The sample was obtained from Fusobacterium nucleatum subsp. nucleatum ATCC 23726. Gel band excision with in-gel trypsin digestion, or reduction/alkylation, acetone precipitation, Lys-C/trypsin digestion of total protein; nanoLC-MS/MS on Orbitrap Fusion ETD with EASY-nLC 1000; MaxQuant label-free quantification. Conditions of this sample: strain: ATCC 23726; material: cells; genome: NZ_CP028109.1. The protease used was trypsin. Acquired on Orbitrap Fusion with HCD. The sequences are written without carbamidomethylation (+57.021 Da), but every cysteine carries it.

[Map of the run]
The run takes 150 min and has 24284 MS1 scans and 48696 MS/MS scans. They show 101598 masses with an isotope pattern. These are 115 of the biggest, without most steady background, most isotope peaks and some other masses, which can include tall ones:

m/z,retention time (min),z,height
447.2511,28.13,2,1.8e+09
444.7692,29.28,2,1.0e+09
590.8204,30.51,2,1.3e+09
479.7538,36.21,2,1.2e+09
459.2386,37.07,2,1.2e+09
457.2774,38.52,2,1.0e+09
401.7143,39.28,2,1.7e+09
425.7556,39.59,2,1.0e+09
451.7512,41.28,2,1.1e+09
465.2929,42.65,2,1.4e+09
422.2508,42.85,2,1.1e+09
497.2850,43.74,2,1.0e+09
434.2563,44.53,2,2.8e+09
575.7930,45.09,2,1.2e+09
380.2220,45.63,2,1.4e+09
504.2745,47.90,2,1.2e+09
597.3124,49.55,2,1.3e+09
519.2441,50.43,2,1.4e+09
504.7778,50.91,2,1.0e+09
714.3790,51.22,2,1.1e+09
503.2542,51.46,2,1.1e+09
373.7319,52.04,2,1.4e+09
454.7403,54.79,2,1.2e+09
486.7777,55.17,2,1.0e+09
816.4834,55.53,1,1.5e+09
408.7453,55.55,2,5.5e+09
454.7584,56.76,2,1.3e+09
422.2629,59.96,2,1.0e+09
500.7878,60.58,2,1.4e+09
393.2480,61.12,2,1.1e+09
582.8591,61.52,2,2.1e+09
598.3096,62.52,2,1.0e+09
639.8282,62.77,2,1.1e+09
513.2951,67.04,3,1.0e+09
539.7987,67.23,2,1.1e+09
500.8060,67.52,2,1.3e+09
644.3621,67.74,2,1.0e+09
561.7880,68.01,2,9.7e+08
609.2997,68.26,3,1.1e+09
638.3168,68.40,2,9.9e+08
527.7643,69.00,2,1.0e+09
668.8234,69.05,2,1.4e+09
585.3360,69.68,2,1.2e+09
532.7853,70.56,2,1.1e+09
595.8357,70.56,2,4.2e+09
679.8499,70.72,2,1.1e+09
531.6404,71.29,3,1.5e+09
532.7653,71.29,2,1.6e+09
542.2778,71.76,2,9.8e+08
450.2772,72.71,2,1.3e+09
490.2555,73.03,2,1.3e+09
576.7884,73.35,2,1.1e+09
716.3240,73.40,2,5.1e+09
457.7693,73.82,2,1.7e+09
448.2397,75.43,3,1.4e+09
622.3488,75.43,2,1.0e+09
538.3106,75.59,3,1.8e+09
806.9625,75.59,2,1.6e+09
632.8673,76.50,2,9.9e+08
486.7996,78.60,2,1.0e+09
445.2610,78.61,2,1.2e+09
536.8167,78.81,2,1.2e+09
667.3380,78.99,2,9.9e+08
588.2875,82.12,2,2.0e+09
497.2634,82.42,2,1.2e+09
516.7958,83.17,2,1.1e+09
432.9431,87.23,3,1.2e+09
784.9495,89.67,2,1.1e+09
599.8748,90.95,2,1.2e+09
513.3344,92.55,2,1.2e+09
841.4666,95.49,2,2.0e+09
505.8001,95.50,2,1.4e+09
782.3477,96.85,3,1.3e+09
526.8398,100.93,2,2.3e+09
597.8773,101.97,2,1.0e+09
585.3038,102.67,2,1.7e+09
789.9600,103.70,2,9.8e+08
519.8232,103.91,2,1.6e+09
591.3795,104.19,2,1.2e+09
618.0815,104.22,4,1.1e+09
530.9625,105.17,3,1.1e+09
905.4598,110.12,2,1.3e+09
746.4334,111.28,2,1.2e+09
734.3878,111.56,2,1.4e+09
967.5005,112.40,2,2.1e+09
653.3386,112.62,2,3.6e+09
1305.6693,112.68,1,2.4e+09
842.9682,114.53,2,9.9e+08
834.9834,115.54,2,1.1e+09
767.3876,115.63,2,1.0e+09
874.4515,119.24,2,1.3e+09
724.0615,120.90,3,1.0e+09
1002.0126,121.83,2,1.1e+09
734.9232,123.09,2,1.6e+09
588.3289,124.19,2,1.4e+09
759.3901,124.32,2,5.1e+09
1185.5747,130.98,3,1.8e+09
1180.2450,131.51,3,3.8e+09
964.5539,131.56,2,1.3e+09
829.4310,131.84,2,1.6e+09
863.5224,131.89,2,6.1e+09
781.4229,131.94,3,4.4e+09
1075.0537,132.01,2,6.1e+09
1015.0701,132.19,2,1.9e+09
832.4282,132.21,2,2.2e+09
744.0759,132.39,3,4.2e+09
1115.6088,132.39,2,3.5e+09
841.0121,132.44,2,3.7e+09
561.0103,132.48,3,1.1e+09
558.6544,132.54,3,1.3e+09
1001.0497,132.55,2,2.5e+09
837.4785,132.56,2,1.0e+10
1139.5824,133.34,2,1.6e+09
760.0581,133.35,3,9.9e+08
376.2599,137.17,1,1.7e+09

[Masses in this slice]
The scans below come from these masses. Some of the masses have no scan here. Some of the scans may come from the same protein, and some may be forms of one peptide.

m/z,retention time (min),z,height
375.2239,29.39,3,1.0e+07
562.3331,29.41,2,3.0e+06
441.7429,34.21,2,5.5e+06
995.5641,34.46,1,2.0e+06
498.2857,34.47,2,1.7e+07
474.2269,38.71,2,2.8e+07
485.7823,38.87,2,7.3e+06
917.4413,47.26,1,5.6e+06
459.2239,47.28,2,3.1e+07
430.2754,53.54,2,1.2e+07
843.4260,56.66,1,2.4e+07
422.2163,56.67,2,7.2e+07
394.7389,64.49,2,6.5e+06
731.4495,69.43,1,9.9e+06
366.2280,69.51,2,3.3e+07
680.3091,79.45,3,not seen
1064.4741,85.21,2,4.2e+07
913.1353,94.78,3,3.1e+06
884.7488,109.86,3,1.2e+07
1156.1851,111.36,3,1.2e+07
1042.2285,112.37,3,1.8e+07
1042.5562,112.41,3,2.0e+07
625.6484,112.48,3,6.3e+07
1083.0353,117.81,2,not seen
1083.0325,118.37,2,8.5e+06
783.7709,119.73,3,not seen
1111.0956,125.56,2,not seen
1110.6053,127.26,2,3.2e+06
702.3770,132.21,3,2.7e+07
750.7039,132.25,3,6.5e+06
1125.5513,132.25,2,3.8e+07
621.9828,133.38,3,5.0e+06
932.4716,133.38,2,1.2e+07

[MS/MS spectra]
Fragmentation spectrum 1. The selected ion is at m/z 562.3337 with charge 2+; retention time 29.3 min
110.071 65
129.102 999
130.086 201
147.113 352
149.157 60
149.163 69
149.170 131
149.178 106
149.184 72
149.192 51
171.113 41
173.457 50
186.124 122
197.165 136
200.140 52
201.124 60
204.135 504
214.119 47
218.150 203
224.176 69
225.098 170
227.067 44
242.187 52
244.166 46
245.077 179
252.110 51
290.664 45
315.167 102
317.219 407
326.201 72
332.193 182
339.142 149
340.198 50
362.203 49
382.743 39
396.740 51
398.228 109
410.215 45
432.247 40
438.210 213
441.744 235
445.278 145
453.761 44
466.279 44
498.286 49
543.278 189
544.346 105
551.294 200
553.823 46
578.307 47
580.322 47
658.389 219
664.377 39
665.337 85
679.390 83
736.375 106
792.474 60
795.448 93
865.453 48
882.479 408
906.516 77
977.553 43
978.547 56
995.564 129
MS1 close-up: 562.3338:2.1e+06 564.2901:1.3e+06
First choice: KISHNVLNAK (99%)
From: a variant or close relative of Protein translocase subunit SecA (secA, Q8RI93)
Fragment matches: 110.071 imm. H; 129.102 y1-H2O; 130.086 y1-NH3; 147.113 y1; 186.124 internal-NV-CO; 200.140 y2-H2O; 201.124 y2-NH3; 214.119 internal-NV; 218.150 y2; 224.176 b2-H2O; 225.098 internal-SH; 242.187 b2; 252.110 internal-HN; 290.664 b5(2+); 315.167 y3-NH3; 332.193 y3; 339.142 internal-SHN; 340.198 b6(2+); 396.740 b7(2+); 398.228 y7(2+); 438.210 internal-SHNV; 441.744 y8(2+); 445.278 y4; 453.761 b8(2+); 466.279 b4; 498.286 y9(2+); 544.346 y5; 553.823 precursor-NH3(2+); 580.322 b5; 658.389 y6; 679.390 b6; 792.474 b7; 795.448 y7; 865.453 y8-NH3; 882.479 y8; 906.516 b8; 977.553 b9; 978.547 y9-NH3; 995.564 y9

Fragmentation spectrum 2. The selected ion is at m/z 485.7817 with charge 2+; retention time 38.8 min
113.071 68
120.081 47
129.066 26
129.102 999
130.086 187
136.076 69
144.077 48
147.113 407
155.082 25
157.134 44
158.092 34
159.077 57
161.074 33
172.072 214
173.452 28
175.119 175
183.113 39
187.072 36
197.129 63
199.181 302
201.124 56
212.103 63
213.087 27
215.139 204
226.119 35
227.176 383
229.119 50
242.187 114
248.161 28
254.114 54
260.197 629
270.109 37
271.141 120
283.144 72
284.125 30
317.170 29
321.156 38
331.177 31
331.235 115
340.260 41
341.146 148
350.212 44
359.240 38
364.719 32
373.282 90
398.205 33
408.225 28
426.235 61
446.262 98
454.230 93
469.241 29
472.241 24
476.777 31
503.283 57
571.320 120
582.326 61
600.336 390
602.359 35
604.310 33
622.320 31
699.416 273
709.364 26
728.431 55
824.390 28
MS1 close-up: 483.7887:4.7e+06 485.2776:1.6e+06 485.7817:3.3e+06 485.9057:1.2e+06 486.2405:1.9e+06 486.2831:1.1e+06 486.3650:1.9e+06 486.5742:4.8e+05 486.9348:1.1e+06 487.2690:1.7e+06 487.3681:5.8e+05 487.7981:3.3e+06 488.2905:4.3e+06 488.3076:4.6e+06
First choice: NEPKELLK (65%) or another sequence or form (35%)
From: Glycosyltransferase family 39 protein (FN1262, Q8RE62), if the peptide is right
Fragment matches: 129.102 y1-H2O; 130.086 y1-NH3; 147.113 y1; 226.119 b4-H2O(2+); 242.187 y2-H2O; 260.197 y2; 341.146 b3; 373.282 y3; 469.241 b4; 476.777 precursor-H2O(2+)

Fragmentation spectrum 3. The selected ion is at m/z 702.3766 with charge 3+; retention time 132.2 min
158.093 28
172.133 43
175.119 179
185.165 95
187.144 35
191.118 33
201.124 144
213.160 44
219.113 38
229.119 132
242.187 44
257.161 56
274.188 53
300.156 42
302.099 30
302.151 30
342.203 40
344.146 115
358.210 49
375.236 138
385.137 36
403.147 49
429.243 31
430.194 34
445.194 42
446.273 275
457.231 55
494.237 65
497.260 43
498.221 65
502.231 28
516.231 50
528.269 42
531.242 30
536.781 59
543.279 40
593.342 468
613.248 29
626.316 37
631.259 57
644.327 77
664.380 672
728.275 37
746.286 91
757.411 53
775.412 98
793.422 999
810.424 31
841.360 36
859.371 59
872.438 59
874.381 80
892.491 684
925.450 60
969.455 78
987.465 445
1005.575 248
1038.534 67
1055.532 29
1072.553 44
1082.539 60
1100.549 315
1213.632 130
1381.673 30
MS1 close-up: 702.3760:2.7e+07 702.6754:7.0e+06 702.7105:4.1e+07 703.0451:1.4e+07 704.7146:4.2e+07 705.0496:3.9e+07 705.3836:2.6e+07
First choice: LKN(deam)GETLDDILVEAFATVR (95%)
From: Protein translocase subunit SecA (secA, Q8RI93)
Fragment matches: 158.093 y1-NH3; 175.119 y1; 185.165 internal-LV-CO; 191.118 internal-AF-CO; 201.124 internal-TV; 213.160 internal-LV; 219.113 internal-AF; 229.119 internal-LD; 242.187 b2; 257.161 y2-NH3; 274.188 y2; 300.156 internal-VEA; 302.099 internal-N(deam)GE; 342.203 internal-DIL; 344.146 internal-LDD; 358.210 y3-NH3; 375.236 y3; 403.147 internal-N(deam)GET; 429.243 y4-NH3; 430.194 internal-KN(deam)GE; 445.194 internal-TLDD; 446.273 y4; 457.231 internal-LDDI; 494.237 b9(2+); 543.279 b5; 593.342 y5; 626.316 b6-H2O; 644.327 b6; 664.380 y6; 757.411 b7; 775.412 y7-H2O; 793.422 y7; 872.438 b8; 892.491 y8; 969.455 b9-H2O; 987.465 b9; 1005.575 y9; 1072.553 a10; 1082.539 b10-H2O; 1100.549 b10; 1213.632 b11

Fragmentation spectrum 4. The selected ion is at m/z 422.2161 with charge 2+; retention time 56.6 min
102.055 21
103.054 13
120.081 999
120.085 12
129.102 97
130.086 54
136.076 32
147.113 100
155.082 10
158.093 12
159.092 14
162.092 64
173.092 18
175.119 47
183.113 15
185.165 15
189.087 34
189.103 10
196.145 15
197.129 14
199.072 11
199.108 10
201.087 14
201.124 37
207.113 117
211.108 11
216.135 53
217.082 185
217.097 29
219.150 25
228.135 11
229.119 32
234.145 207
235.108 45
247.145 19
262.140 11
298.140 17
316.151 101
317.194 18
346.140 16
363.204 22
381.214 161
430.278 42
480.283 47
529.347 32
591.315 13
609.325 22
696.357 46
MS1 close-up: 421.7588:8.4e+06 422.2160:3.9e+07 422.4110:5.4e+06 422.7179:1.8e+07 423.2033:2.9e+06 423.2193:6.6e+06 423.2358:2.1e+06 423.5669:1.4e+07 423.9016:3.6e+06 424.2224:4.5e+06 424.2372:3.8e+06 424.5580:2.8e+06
First choice: FSEVFSK (99%)
From: a variant or close relative of Protein translocase subunit SecA (secA, Q8RI93)
Fragment matches: 102.055 imm. E; 120.081 imm. F; 129.102 y1-H2O; 130.086 y1-NH3; 147.113 y1; 189.087 internal-SE-CO; 199.072 internal-SE-H2O; 201.124 internal-EV-CO; 207.113 a2; 211.108 internal-EV-H2O; 216.135 y2-H2O; 217.082 internal-SE; 217.097 b2-H2O; 219.150 internal-VF-CO; 229.119 internal-EV; 234.145 y2; 235.108 b2; 247.145 internal-VF; 298.140 internal-SEV-H2O; 316.151 internal-SEV; 346.140 b3-H2O; 363.204 y3-H2O; 381.214 y3; 480.283 y4; 591.315 y5-H2O; 609.325 y5; 696.357 y6

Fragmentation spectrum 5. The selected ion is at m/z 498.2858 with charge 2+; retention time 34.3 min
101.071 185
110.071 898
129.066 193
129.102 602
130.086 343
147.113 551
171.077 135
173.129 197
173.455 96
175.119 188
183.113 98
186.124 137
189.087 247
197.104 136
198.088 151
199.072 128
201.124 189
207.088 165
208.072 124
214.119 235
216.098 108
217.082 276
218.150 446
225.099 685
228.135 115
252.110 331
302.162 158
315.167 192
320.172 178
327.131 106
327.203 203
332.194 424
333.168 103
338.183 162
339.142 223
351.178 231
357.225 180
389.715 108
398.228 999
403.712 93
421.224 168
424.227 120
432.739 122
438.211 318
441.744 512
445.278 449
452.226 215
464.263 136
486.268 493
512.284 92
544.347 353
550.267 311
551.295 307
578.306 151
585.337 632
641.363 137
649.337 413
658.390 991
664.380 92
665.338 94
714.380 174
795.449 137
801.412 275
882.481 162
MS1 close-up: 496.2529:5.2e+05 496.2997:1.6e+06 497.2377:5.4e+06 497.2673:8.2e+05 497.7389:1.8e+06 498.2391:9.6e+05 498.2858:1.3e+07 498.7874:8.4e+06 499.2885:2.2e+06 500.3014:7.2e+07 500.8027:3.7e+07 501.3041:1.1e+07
Compared with scan 1, the neutral mass is about 128.10 Da lighter. The peaks in common include scan 1's y3, y4, y5, y6, y7, y7(2+), y8 and y8(2+). Moved by the same mass, divided by the ion's charge: that scan's b4 to 338.183 (b3 here), b5 to 452.226 (b4 here), b6 to 551.295 (b5 here), b7 to 664.380 (b6 here), b8(2+) to 389.715 (b7(2+) here).
First choice: ISHNVLNAK (99%)
From: a variant or close relative of Protein translocase subunit SecA (secA, Q8RI93)
Fragment matches: 110.071 imm. H; 129.102 y1-H2O; 130.086 y1-NH3; 147.113 y1; 173.129 a2; 183.113 b2-H2O; 186.124 internal-NV-CO; 197.104 internal-SH-CO; 201.124 b2; 207.088 internal-SH-H2O; 214.119 internal-NV; 218.150 y2; 225.099 internal-SH; 228.135 internal-LN; 252.110 internal-HN; 315.167 y3-NH3; 320.172 b3-H2O; 327.203 internal-NVL; 332.194 y3; 338.183 b3; 339.142 internal-SHN; 351.178 internal-HNV; 389.715 b7(2+); 398.228 y7(2+); 432.739 y8-H2O(2+); 438.211 internal-SHNV; 441.744 y8(2+); 445.278 y4; 452.226 b4; 464.263 internal-HNVL; 544.347 y5; 551.295 b5; 641.363 y6-NH3; 658.390 y6; 664.380 b6; 795.449 y7; 882.481 y8
Apparently also in the isolation window: GASEVEVM(ox)R (2+, m/z 497.24): 129.066 b2; 175.119 y1; 216.098 b3; 421.224 y3; 550.267 y4; 649.337 y5

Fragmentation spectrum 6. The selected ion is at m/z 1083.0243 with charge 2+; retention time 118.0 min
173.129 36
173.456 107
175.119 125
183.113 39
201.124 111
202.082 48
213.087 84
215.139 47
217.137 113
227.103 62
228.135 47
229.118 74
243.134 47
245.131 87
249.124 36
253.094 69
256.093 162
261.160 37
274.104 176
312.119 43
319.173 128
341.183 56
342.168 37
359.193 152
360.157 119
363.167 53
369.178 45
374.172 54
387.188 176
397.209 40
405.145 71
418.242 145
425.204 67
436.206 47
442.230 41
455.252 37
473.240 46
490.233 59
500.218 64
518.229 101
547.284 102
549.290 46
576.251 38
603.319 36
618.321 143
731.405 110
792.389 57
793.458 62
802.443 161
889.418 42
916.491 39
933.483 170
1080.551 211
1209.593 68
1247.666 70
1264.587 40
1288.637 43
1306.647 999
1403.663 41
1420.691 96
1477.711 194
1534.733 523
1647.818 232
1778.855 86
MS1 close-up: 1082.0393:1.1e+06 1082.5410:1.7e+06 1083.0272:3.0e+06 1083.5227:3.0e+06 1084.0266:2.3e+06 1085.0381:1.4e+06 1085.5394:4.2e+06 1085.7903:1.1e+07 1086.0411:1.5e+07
First choice: GTDIMLGGNPEFMALAEVGSR (99%)
From: a variant or close relative of Protein translocase subunit SecA (secA, Q8RI93)
Fragment matches: 175.119 y1; 201.124 internal-DI-CO; 217.137 internal-IM-CO; 227.103 internal-PE; 228.135 internal-LGG; 229.118 internal-DI; 245.131 internal-IM; 256.093 b3-H2O; 274.104 b3; 319.173 y3; 359.193 a4; 360.157 internal-DIM; 369.178 b4-H2O; 374.172 internal-PEF; 387.188 b4; 418.242 y4; 473.240 internal-DIML; 490.233 a5; 500.218 b5-H2O; 518.229 b5; 547.284 y5; 576.251 internal-PEFMA; 618.321 y6; 731.405 y7; 802.443 y8; 933.483 y9; 1080.551 y10; 1209.593 y11; 1288.637 y12-H2O; 1306.647 y12; 1403.663 y13-NH3; 1420.691 y13; 1477.711 y14; 1534.733 y15; 1647.818 y16; 1778.855 y17
Apparently also in the isolation window: SNPDFIILSGVNDGWLDSSK (2+, m/z 1082.53): 202.082 b2; 436.206 y4; 549.290 y5; 792.389 y7; 1264.587 y12

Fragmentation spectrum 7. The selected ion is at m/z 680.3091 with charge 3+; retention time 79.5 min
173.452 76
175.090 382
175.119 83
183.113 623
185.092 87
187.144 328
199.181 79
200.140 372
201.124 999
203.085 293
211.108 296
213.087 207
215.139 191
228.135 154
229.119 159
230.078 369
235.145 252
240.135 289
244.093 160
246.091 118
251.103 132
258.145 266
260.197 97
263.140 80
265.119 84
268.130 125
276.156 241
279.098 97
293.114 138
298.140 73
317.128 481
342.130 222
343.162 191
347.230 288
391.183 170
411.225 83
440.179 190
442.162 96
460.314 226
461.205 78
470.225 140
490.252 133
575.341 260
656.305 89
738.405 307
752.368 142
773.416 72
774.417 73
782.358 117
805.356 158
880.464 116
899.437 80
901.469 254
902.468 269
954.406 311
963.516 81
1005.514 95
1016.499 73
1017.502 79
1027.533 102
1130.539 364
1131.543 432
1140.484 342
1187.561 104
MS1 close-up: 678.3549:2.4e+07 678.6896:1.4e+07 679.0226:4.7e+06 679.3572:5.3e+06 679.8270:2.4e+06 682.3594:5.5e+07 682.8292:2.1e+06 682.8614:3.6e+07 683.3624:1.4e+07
First choice: AMNIPDEKWGDYEVDEK (99%)
From: Protein translocase subunit SecA (secA, Q8RI93)
Fragment matches: 175.090 a2; 203.085 b2; 258.145 y2-H2O; 276.156 y2; 317.128 b3; 342.130 internal-PDE; 391.183 y3; 470.225 internal-PDEK; 490.252 y4; 656.305 internal-PDEKW; 782.358 y6; 805.356 y13(2+); 899.437 b8; 954.406 y8; 1140.484 y9

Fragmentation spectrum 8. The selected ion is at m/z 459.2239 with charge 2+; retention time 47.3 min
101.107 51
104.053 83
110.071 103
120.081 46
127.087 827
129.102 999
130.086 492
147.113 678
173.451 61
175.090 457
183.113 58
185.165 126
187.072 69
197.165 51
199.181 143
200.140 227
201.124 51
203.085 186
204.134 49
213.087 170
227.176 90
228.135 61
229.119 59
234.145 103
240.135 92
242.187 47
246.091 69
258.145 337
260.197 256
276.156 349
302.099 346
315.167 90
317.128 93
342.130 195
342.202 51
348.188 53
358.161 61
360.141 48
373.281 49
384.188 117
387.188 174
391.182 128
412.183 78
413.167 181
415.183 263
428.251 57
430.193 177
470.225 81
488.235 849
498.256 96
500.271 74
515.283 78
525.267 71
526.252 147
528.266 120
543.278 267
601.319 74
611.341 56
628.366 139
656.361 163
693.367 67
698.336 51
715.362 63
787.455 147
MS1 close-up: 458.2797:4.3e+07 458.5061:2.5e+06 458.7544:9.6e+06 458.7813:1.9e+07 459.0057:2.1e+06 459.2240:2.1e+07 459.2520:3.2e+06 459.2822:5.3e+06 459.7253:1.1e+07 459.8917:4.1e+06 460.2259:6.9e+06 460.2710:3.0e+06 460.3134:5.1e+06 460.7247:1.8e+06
Compared with scan 7, the neutral mass is about 1121.47 Da lighter. The peaks in common include that scan's b2, b3, y2 and y3.
First choice: AMNIPDEK (99%)
From: Protein translocase subunit SecA (secA, Q8RI93)
Fragment matches: 101.107 imm. K; 104.053 imm. M; 129.102 y1-H2O; 130.086 y1-NH3; 147.113 y1; 175.090 a2; 203.085 b2; 258.145 y2-H2O; 276.156 y2; 317.128 b3; 342.130 internal-PDE; 391.182 y3; 470.225 y4-H2O; 488.235 y4; 601.319 y5; 698.336 y6-NH3; 715.362 y6
Apparently also in the isolation window: KGEDLIIK (2+, m/z 458.28): 260.197 y2; 315.167 b3; 373.281 y3; 430.193 b4; 543.278 b5; 656.361 b6; 787.455 y7

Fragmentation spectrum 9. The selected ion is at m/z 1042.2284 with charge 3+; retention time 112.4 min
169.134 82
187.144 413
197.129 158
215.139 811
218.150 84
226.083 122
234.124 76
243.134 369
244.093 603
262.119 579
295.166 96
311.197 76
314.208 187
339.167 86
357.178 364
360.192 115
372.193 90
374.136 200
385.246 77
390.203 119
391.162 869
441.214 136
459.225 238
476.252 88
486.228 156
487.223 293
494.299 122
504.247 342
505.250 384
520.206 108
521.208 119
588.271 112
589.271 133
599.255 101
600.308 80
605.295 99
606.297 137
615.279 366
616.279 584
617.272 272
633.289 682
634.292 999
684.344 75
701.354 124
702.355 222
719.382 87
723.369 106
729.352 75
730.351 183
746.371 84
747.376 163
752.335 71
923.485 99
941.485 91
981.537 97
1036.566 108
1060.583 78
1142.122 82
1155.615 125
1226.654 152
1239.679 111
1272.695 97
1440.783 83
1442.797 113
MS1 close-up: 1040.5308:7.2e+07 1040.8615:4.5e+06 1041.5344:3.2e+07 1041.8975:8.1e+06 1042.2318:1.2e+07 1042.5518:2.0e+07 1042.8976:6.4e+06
First choice: TLVATCPVYLNALAGHGIHVITVNDYLAK at M+1 (80%) or TLVATCPVYLN(deam)ALAGHGIHVITVNDYLAK (10%)
The 1 Da shift has two readings: isotope or deamidation.
From: a variant or close relative of Protein translocase subunit SecA (secA, Q8RI93)
Fragment matches, assuming the first: 187.144 a2; 197.129 b2-H2O; 215.139 b2; 218.150 y2; 314.208 b3; 385.246 b4; 494.299 y4; 723.369 y6; 923.485 y8; 1036.566 y9; 1239.679 y23(2+); 1272.695 y11; 1442.797 y13

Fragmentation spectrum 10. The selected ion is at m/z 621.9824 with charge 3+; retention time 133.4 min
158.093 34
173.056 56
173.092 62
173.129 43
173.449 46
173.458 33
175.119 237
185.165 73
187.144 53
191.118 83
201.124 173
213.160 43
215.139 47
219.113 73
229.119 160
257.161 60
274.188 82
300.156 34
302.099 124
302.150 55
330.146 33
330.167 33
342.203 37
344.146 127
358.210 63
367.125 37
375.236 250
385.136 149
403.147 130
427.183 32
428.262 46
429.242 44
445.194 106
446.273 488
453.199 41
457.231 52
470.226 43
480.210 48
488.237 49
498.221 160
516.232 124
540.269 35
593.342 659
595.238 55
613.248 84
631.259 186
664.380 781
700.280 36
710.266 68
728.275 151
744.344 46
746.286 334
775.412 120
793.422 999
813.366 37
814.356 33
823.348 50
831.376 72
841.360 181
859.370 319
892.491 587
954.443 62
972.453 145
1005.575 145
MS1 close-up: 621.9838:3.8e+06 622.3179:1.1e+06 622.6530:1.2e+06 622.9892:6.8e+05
Against scan 3, the neutral mass is about 241.18 Da lighter. The peaks in common include that scan's y2, y3, y4, y5, y6, y7, y8 and y9. Shifted by that mass: scan 3's b5 to 302.099 (b3 here), b6 to 403.147 (b4 here), b7 to 516.232 (b5 here), b8 to 631.259 (b6 here), b9 to 746.286 (b7 here).
First choice: N(deam)GETLDDILVEAFATVR (99%)
From: Protein translocase subunit SecA (secA, Q8RI93)
Fragment matches: 158.093 y1-NH3; 173.056 b2; 173.092 internal-AT; 173.129 internal-TV-CO; 175.119 y1; 185.165 internal-LV-CO; 187.144 internal-TL-CO; 191.118 internal-AF-CO; 201.124 internal-TV; 213.160 internal-LV; 215.139 internal-TL; 219.113 internal-AF; 229.119 internal-LD; 257.161 y2-NH3; 274.188 y2; 300.156 internal-VEA; 302.099 b3; 330.167 internal-TLD; 342.203 internal-DIL; 344.146 internal-LDD; 358.210 y3-NH3; 375.236 y3; 385.136 b4-H2O; 403.147 b4; 428.262 y4-H2O; 429.242 y4-NH3; 445.194 internal-TLDD; 446.273 y4; 457.231 internal-LDDI; 488.237 a5; 498.221 b5-H2O; 516.232 b5; 593.342 y5; 613.248 b6-H2O; 631.259 b6; 664.380 y6; 728.275 b7-H2O; 746.286 b7; 775.412 y7-H2O; 793.422 y7; 831.376 a8; 841.360 b8-H2O; 859.370 b8; 892.491 y8; 954.443 b9-H2O; 972.453 b9; 1005.575 y9

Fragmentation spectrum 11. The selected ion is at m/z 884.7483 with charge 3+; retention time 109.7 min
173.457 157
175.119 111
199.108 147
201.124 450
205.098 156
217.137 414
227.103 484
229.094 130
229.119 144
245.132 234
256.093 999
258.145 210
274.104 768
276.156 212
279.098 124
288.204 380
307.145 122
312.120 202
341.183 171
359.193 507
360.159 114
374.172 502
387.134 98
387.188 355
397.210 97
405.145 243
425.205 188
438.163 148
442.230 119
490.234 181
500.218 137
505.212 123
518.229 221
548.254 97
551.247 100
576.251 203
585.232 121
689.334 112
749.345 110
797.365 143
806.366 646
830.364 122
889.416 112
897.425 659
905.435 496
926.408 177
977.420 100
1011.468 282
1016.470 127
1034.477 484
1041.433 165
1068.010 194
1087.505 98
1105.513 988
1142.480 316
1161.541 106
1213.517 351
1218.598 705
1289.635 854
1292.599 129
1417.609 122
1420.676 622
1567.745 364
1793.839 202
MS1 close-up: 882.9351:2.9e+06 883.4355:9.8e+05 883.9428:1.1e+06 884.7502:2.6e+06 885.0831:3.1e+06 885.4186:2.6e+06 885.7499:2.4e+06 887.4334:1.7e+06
Compared with scan 6, the neutral mass is about 487.19 Da heavier. The peaks in common include that scan's b3, b4 and b5. Moved by the same mass: that scan's y3 to 806.366 (y7 here), y4 to 905.435 (y8 here), y5 to 1034.477 (y9 here), y6 to 1105.513 (y10 here), y7 to 1218.598 (y11 here).
First choice: GTDIMLGGNPEFMALAEVGSRDDEK (99%)
From: a variant or close relative of Protein translocase subunit SecA (secA, Q8RI93)
Fragment matches: 199.108 internal-PE-CO; 201.124 internal-DI-CO; 217.137 internal-IM-CO; 227.103 internal-PE; 229.094 internal-GGN; 229.119 internal-DI; 245.132 internal-IM; 256.093 b3-H2O; 258.145 y2-H2O; 274.104 b3; 276.156 y2; 359.193 a4; 360.159 internal-DIM; 374.172 internal-PEF; 387.188 b4; 490.234 a5; 500.218 b5-H2O; 505.212 internal-PEFM; 518.229 b5; 576.251 internal-PEFMA; 689.334 internal-PEFMAL; 749.345 y6; 806.366 y7; 897.425 y16(2+); 905.435 y8; 1011.468 y19(2+); 1016.470 y9-H2O; 1034.477 y9; 1068.010 y20(2+); 1087.505 y10-H2O; 1105.513 y10; 1218.598 y11; 1289.635 y12; 1417.609 b14-NH3; 1420.676 y13; 1567.745 y14; 1793.839 y16

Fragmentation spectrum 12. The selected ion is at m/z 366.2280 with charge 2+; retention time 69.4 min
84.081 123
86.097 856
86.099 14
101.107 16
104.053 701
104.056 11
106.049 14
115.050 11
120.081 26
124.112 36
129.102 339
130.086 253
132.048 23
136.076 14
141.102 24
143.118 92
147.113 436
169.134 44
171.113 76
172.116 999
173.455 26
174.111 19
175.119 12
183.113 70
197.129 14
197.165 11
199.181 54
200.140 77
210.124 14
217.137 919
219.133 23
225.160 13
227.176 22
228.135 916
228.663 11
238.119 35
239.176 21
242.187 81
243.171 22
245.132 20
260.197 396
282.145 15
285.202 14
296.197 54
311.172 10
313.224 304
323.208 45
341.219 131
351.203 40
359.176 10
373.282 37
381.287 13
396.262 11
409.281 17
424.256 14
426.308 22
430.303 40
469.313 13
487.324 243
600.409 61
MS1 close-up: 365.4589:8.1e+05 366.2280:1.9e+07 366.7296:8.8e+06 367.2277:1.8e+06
First choice: MIGGLLK (99%)
From: a variant or close relative of Protein translocase subunit SecA (secA, Q8RI93)
Fragment matches: 84.081 imm. K-NH3; 86.097 imm. L/I; 101.107 imm. K; 104.053 imm. M; 115.050 internal-GG; 129.102 y1-H2O; 130.086 y1-NH3; 143.118 internal-IG-CO; 147.113 y1; 171.113 internal-IG; 199.181 internal-LL-CO; 217.137 a2; 227.176 internal-LL; 228.135 internal-IGG; 242.187 y2-H2O; 243.171 y2-NH3; 245.132 b2; 260.197 y2; 341.219 internal-IGGL; 359.176 b4; 373.282 y3; 430.303 y4; 487.324 y5; 600.409 y6

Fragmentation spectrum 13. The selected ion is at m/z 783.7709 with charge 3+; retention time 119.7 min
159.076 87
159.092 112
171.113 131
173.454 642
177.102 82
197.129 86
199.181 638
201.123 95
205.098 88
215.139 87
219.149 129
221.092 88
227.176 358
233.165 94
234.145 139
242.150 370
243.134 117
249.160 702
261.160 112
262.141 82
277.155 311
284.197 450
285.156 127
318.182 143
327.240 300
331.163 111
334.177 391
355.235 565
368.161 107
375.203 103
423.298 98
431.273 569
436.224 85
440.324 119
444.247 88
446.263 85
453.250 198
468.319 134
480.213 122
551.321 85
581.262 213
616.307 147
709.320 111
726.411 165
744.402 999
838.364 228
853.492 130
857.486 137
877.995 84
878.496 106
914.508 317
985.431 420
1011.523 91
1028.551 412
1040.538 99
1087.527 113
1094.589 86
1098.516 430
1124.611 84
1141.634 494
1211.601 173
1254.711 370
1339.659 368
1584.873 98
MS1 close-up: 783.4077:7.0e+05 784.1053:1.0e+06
First choice: LYGFLGLSSGVILNGLPTDQRK at M+1 (99%)
From: Protein translocase subunit SecA (secA, Q8RI93)
Fragment matches: 249.160 a2; 277.155 b2; 284.197 internal-LGL; 285.156 internal-LNG; 318.182 internal-GFL; 331.163 internal-SSGV; 334.177 b3; 368.161 internal-YGF; 375.203 internal-GFLG; 431.273 y3; 744.402 y6; 857.486 y7; 877.995 y17(2+); 878.496 y17(2+) 13C; 914.508 y8; 1011.523 y9-NH3; 1028.551 y9; 1094.589 b11; 1124.611 y10-NH3; 1141.634 y10; 1254.711 y11; 1584.873 y15

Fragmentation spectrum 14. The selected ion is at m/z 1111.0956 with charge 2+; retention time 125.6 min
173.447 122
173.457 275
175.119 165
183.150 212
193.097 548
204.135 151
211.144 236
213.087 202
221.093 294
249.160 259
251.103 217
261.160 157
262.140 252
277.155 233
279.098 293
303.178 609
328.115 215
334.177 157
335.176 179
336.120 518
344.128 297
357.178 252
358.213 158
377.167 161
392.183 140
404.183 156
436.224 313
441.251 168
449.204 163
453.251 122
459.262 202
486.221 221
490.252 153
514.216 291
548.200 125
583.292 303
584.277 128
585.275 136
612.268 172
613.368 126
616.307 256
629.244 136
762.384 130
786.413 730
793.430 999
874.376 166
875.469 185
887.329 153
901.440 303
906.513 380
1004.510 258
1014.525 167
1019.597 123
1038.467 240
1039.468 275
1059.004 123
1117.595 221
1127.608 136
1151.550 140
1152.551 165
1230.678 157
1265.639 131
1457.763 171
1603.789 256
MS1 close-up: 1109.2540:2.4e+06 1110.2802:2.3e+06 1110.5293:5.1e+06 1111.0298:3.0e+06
First choice: LYGFLGLSSGVILN(deam)GLPTDQR (99%)
From: Protein translocase subunit SecA (secA, Q8RI93)
Fragment matches: 175.119 y1; 249.160 a2; 277.155 b2; 303.178 y2; 334.177 b3; 616.307 y5; 786.413 y7; 901.440 y8; 1014.525 y9; 1127.608 y10; 1457.763 y14

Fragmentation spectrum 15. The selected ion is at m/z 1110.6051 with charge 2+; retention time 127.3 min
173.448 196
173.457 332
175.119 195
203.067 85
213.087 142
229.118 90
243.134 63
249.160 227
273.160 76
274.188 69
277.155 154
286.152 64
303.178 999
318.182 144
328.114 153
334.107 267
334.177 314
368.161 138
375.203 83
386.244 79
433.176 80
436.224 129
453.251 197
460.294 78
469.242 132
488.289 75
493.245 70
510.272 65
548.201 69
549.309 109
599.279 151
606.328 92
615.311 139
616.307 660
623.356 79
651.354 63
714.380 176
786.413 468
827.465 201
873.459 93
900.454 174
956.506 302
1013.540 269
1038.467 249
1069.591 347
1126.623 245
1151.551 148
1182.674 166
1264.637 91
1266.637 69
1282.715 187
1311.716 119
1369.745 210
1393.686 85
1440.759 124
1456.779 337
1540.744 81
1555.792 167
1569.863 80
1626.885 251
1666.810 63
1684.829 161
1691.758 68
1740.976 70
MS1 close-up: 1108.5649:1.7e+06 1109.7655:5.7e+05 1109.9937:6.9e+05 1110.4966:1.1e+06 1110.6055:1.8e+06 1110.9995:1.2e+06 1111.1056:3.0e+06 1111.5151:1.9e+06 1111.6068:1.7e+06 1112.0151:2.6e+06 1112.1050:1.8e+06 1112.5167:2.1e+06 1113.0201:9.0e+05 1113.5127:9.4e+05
Compared with scan 14, the neutral mass is about 0.98 Da lighter. The peaks in common include that scan's b2, b3, y1, y2, y5 and y7. Moved by the same mass: scan 14's y8 to 900.454, y9 to 1013.540, y10 to 1126.623, y14 to 1456.779.
First choice: LYGFLGLSSGVILNGLPTDQR (99%)
From: Protein translocase subunit SecA (secA, Q8RI93)
Fragment matches: 175.119 y1; 249.160 a2; 277.155 b2; 286.152 y2-NH3; 303.178 y2; 318.182 internal-GFL; 334.177 b3; 368.161 internal-YGF; 375.203 internal-GFLG; 599.279 y5-NH3; 616.307 y5; 623.356 a6; 651.354 b6; 786.413 y7; 900.454 y8; 1013.540 y9; 1126.623 y10; 1282.715 y12; 1369.745 y13; 1456.779 y14; 1569.863 y15; 1626.885 y16

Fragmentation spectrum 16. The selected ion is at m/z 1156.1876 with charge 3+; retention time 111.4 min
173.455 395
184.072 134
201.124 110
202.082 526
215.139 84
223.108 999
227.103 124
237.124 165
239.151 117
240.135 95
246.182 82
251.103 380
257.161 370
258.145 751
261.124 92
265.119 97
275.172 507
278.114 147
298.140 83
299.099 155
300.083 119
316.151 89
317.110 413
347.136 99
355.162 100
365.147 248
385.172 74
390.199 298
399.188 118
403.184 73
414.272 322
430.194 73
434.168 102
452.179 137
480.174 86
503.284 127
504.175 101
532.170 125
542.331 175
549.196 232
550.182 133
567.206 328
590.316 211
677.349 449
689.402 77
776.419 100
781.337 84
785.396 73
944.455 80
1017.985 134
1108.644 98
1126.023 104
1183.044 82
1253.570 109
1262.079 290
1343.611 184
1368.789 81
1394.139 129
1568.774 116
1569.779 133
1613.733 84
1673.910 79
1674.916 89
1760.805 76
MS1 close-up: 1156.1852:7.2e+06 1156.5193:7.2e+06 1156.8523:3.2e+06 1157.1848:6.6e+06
First choice: SYNSDITYGTNSEFGFDYLRDNMVSSLDQK (99%)
From: Protein translocase subunit SecA (secA, Q8RI93)
Fragment matches: 184.072 internal-NS-H2O; 201.124 internal-SL; 202.082 internal-NS; 215.139 internal-IT; 223.108 a2; 237.124 internal-TY-CO; 251.103 b2; 257.161 y2-H2O; 258.145 y2-NH3; 265.119 internal-TY; 275.172 y2; 278.114 internal-YN; 298.140 internal-SDI-H2O; 299.099 internal-NSD-H2O; 316.151 internal-SDI; 317.110 internal-NSD; 347.136 b3-H2O; 365.147 b3; 390.199 y3; 403.184 internal-SSLD; 430.194 internal-NSDI; 434.168 b4-H2O; 452.179 b4; 480.174 internal-YNSD; 503.284 y4; 549.196 b5-H2O; 550.182 b5-NH3; 567.206 b5; 590.316 y5; 677.349 y6; 776.419 y7; 781.337 b7; 944.455 y16(2+); 1017.985 y17(2+); 1126.023 y19(2+); 1183.044 y20(2+); 1253.570 y22-NH3(2+); 1262.079 y22(2+); 1343.611 y23(2+); 1394.139 y24(2+); 1568.774 y13; 1569.779 y13 13C

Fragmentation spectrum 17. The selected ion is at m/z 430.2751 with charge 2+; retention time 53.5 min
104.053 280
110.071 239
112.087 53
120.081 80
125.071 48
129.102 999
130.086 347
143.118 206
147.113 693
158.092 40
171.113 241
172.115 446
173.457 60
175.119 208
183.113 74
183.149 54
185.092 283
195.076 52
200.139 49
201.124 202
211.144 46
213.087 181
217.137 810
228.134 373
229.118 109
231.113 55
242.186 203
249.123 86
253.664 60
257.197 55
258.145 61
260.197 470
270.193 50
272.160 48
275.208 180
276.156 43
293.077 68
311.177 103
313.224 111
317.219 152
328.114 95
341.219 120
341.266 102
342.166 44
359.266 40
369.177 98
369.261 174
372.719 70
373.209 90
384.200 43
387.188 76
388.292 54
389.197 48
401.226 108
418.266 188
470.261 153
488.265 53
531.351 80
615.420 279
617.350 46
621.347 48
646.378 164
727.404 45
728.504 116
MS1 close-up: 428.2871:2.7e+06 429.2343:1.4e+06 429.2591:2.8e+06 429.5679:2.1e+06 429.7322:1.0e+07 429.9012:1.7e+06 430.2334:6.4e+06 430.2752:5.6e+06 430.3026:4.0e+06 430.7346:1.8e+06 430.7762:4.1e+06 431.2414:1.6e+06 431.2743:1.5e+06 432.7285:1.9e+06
Against scan 12, the neutral mass is about 128.09 Da heavier. Recurring here: that scan's y1. Shifted by that mass: that scan's y2 to 388.292 (y3 here), y5 to 615.420 (y6 here), y6 to 728.504 (y7 here).
First choice: MIGGLLKK (99%)
From: a variant or close relative of Protein translocase subunit SecA (secA, Q8RI93)
Fragment matches: 104.053 imm. M; 129.102 y1-H2O; 130.086 y1-NH3; 147.113 y1; 217.137 a2; 228.134 internal-IGG; 257.197 y2-H2O; 275.208 y2; 341.219 internal-IGGL; 388.292 y3; 615.420 y6; 728.504 y7
Apparently also in the isolation window: DPDITGIK (2+, m/z 429.73): 213.087 b2; 260.197 y2; 317.219 y3; 328.114 b3; 418.266 y4; 531.351 y5; 646.378 y6

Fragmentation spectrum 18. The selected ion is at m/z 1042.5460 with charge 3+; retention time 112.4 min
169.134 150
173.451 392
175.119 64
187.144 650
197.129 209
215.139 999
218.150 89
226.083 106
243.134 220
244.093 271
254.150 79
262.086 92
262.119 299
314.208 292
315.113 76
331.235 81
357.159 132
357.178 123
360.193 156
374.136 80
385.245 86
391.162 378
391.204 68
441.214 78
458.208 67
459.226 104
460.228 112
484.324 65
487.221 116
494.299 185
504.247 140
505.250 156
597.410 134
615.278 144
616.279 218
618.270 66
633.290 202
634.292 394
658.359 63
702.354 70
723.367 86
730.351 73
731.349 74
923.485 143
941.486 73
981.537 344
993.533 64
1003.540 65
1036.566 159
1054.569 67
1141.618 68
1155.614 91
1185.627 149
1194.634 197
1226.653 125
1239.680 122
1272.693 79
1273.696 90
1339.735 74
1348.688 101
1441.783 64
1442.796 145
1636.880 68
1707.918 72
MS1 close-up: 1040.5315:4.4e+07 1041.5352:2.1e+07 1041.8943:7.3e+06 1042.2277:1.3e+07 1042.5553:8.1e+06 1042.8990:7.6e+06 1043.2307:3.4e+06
First choice: TLVATCPVYLNALSGHGVHVITVNDYLAK (90%)
From: a variant or close relative of Protein translocase subunit SecA (secA, Q8RI93)
Fragment matches: 187.144 a2; 197.129 b2-H2O; 215.139 b2; 218.150 y2; 314.208 b3; 331.235 y3; 357.159 internal-CPV; 360.193 internal-PVY; 385.245 b4; 458.208 internal-TCPV; 494.299 y4; 658.359 internal-PVYLNA; 723.367 y6; 923.485 y8; 1036.566 y9; 1272.693 y11; 1273.696 y11 13C

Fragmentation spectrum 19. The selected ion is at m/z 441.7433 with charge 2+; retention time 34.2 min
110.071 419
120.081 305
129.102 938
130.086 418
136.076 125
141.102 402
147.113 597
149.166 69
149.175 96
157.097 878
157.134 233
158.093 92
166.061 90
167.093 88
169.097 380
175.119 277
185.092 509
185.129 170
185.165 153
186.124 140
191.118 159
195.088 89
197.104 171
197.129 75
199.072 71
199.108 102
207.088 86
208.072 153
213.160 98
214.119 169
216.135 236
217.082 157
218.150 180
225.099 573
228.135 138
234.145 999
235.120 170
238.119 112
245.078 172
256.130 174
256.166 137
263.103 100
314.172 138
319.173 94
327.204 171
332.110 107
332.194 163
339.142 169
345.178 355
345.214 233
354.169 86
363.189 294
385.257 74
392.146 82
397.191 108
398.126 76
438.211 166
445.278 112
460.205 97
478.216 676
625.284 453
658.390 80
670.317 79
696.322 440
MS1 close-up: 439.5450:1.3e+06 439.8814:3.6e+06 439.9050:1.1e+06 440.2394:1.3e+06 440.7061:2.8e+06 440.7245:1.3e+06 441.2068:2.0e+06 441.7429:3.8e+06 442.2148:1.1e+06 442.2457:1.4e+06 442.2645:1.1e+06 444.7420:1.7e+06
Compared with scan 5, this peptide measures about 113.09 Da lighter. The peaks in common include scan 5's y1, y2, y3, y4 and y6. Shifted by that mass: scan 5's b3 to 225.099 (b2 here), b4 to 339.142 (b3 here), b5 to 438.211 (b4 here).
First choice: SHNVLNAK (99%)
From: a variant or close relative of Protein translocase subunit SecA (secA, Q8RI93)
Fragment matches: 110.071 imm. H; 129.102 y1-H2O; 130.086 y1-NH3; 147.113 y1; 197.104 a2; 207.088 b2-H2O; 218.150 y2; 225.099 b2; 327.204 internal-NVL; 332.194 y3; 339.142 b3; 438.211 b4; 445.278 y4; 658.390 y6

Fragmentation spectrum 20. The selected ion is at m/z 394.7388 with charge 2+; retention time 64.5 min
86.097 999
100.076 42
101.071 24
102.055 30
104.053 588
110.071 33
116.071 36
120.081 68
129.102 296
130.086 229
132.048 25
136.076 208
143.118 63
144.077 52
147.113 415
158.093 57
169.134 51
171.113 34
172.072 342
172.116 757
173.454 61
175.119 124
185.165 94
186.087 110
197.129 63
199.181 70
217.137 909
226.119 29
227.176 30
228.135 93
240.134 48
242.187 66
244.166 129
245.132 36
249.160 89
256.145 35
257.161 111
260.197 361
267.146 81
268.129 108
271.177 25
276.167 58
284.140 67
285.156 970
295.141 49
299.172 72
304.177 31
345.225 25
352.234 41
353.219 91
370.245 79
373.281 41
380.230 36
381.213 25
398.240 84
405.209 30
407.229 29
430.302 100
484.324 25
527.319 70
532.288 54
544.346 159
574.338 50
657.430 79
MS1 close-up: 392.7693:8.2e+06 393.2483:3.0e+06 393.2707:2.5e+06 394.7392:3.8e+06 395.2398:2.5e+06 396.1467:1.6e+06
First choice: MINGLLK (70%) or MINGLIK (25%)
The I/L forms fit the peaks equally well.
From: a variant or close relative of Protein translocase subunit SecA (secA, Q8RI93)
Fragment matches, assuming the first: 86.097 imm. L/I; 104.053 imm. M; 129.102 y1-H2O; 130.086 y1-NH3; 143.118 internal-GL-CO; 144.077 internal-NG-CO; 147.113 y1; 171.113 internal-GL; 172.072 internal-NG; 199.181 internal-LL-CO; 217.137 a2; 227.176 internal-LL; 228.135 internal-IN; 242.187 y2-H2O; 245.132 b2; 260.197 y2; 285.156 internal-ING; 373.281 y3; 398.240 internal-INGL; 430.302 y4; 527.319 y5-NH3; 544.346 y5; 657.430 y6

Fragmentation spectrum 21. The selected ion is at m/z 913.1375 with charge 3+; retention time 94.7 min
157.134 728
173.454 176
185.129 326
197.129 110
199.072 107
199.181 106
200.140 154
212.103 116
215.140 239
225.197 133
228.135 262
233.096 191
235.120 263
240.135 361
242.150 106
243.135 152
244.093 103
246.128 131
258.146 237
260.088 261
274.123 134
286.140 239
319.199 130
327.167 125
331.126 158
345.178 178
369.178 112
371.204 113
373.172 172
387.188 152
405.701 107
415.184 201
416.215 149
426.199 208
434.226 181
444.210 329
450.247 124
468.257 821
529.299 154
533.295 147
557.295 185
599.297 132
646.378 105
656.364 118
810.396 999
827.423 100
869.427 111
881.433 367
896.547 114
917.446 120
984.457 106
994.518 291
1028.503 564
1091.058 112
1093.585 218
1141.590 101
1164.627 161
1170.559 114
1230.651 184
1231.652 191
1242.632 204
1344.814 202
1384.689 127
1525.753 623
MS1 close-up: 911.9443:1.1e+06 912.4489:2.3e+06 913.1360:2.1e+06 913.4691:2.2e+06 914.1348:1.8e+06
First choice: unknown

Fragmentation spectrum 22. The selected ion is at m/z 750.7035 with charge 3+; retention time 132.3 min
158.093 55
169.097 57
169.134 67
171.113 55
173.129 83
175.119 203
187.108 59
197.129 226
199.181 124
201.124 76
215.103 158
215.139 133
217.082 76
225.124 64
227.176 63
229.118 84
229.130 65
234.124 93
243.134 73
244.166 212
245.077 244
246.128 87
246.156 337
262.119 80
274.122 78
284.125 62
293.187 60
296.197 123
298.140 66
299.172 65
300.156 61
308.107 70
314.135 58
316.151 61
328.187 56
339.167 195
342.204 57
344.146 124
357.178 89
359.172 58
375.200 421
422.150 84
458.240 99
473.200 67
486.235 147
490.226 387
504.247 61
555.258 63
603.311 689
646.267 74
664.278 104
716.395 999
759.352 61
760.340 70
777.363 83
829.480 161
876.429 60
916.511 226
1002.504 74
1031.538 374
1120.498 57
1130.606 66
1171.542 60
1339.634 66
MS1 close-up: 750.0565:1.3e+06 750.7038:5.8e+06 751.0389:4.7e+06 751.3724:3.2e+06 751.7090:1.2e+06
First choice: ELNFCIVDEVDSILIDEAR (99%)
From: Protein translocase subunit SecA (secA, Q8RI93)
Fragment matches: 158.093 y1-NH3; 173.129 internal-SI-CO; 175.119 y1; 187.108 internal-VD-CO; 199.181 internal-IL-CO; 201.124 internal-SI; 215.103 internal-VD; 215.139 a2; 217.082 internal-DE-CO; 225.124 b2-H2O; 227.176 internal-IL; 229.118 internal-EV; 229.130 y2-NH3; 234.124 internal-NF-CO; 243.134 b2; 245.077 internal-DE; 246.128 internal-CI-CO; 246.156 y2; 262.119 internal-NF; 274.122 internal-CI; 298.140 internal-DSI-H2O; 308.107 internal-FC; 316.151 internal-DSI; 328.187 internal-IVD; 339.167 b3-H2O; 342.204 internal-LID; 344.146 internal-VDE; 357.178 b3; 375.200 y3; 422.150 internal-NFC; 473.200 y4-NH3; 486.235 b4-H2O; 490.226 y4; 504.247 b4; 603.311 y5; 646.267 b5-H2O; 664.278 b5; 716.395 y6; 759.352 b6-H2O; 760.340 b6-NH3; 777.363 b6; 829.480 y7; 876.429 b7; 916.511 y8; 1031.538 y9; 1120.498 b9; 1130.606 y10

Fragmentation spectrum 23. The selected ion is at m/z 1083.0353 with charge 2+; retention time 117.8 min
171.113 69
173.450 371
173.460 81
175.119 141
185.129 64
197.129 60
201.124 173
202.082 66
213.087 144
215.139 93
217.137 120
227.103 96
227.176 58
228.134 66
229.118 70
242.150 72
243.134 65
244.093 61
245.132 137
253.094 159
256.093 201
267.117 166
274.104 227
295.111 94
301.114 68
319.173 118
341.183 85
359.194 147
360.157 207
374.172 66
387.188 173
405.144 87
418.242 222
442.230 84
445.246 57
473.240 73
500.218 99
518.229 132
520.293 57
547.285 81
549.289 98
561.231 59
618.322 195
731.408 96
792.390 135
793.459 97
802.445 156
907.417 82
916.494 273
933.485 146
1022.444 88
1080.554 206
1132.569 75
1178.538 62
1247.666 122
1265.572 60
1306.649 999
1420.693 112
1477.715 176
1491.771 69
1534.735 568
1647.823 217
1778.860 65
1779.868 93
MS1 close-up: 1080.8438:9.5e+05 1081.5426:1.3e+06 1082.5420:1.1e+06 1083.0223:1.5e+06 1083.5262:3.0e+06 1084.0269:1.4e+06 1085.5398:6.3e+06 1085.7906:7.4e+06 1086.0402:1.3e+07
The same precursor as scan 6 and at about the same time. The peaks in common include scan 6's y9, y10, y12, y13, y14, y15, y16 and y17.
First choice: GTDIMLGGNPEFMALAEVGSR (90%)
From: a variant or close relative of Protein translocase subunit SecA (secA, Q8RI93)
Fragment matches: 171.113 internal-LG; 175.119 y1; 185.129 internal-AL; 201.124 internal-DI-CO; 217.137 internal-IM-CO; 227.103 internal-PE; 228.134 internal-LGG; 229.118 internal-DI; 245.132 internal-IM; 256.093 b3-H2O; 274.104 b3; 319.173 y3; 359.194 a4; 360.157 internal-DIM; 374.172 internal-PEF; 387.188 b4; 418.242 y4; 473.240 internal-DIML; 500.218 b5-H2O; 518.229 b5; 547.285 y5; 618.322 y6; 731.408 y7; 802.445 y8; 933.485 y9; 1080.554 y10; 1306.649 y12; 1420.693 y13; 1477.715 y14; 1534.735 y15; 1647.823 y16; 1778.860 y17; 1779.868 y17 13C

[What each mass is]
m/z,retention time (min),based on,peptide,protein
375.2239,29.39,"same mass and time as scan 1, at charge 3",KISHNVLNAK,a variant or close relative of secA
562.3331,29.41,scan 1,KISHNVLNAK,a variant or close relative of secA
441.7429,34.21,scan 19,SHNVLNAK,a variant or close relative of secA
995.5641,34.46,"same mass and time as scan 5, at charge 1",ISHNVLNAK,a variant or close relative of secA
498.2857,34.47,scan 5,ISHNVLNAK,a variant or close relative of secA
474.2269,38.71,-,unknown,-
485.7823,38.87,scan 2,NEPKELLK (uncertain),"Glycosyltransferase family 39 protein (Q8RE62), if the peptide is right"
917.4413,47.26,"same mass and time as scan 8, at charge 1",AMNIPDEK,secA
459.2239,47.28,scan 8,AMNIPDEK,secA
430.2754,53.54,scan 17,MIGGLLKK,a variant or close relative of secA
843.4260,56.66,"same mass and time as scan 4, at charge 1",FSEVFSK,a variant or close relative of secA
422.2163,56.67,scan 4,FSEVFSK,a variant or close relative of secA
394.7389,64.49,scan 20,MINGLLK (I or L uncertain),a variant or close relative of secA
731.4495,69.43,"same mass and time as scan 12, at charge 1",MIGGLLK,a variant or close relative of secA
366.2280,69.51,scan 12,MIGGLLK,a variant or close relative of secA
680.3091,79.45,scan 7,AMNIPDEKWGDYEVDEK,secA
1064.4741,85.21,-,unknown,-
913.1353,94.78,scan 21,unknown,-
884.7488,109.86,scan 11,GTDIMLGGNPEFMALAEVGSRDDEK,a variant or close relative of secA
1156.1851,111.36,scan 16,SYNSDITYGTNSEFGFDYLRDNMVSSLDQK,secA
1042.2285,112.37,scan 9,TLVATCPVYLNALAGHGIHVITVNDYLAK at M+1 (uncertain),a variant or close relative of secA
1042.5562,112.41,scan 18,TLVATCPVYLNALSGHGVHVITVNDYLAK,a variant or close relative of secA
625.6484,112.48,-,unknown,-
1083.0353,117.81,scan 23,GTDIMLGGNPEFMALAEVGSR,a variant or close relative of secA
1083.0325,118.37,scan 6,GTDIMLGGNPEFMALAEVGSR,a variant or close relative of secA
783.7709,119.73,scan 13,LYGFLGLSSGVILNGLPTDQRK at M+1,secA
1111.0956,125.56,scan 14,LYGFLGLSSGVILN(deam)GLPTDQR,secA
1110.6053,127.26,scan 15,LYGFLGLSSGVILNGLPTDQR,secA
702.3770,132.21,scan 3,LKN(deam)GETLDDILVEAFATVR,secA
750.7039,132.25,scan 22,ELNFCIVDEVDSILIDEAR,secA
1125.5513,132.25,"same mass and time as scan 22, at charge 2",ELNFCIVDEVDSILIDEAR,secA
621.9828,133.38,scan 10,N(deam)GETLDDILVEAFATVR,secA
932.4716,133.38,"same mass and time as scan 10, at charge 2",N(deam)GETLDDILVEAFATVR,secA

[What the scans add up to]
- Scans 1, 3, 4, 5, 6, 7, 8, 9, 10, 11, 12, 13, 14, 15, 16, 17, 18, 19, 20, 22 and 23: 19 peptides of Protein translocase subunit SecA (secA, Q8RI93) or of its close relatives.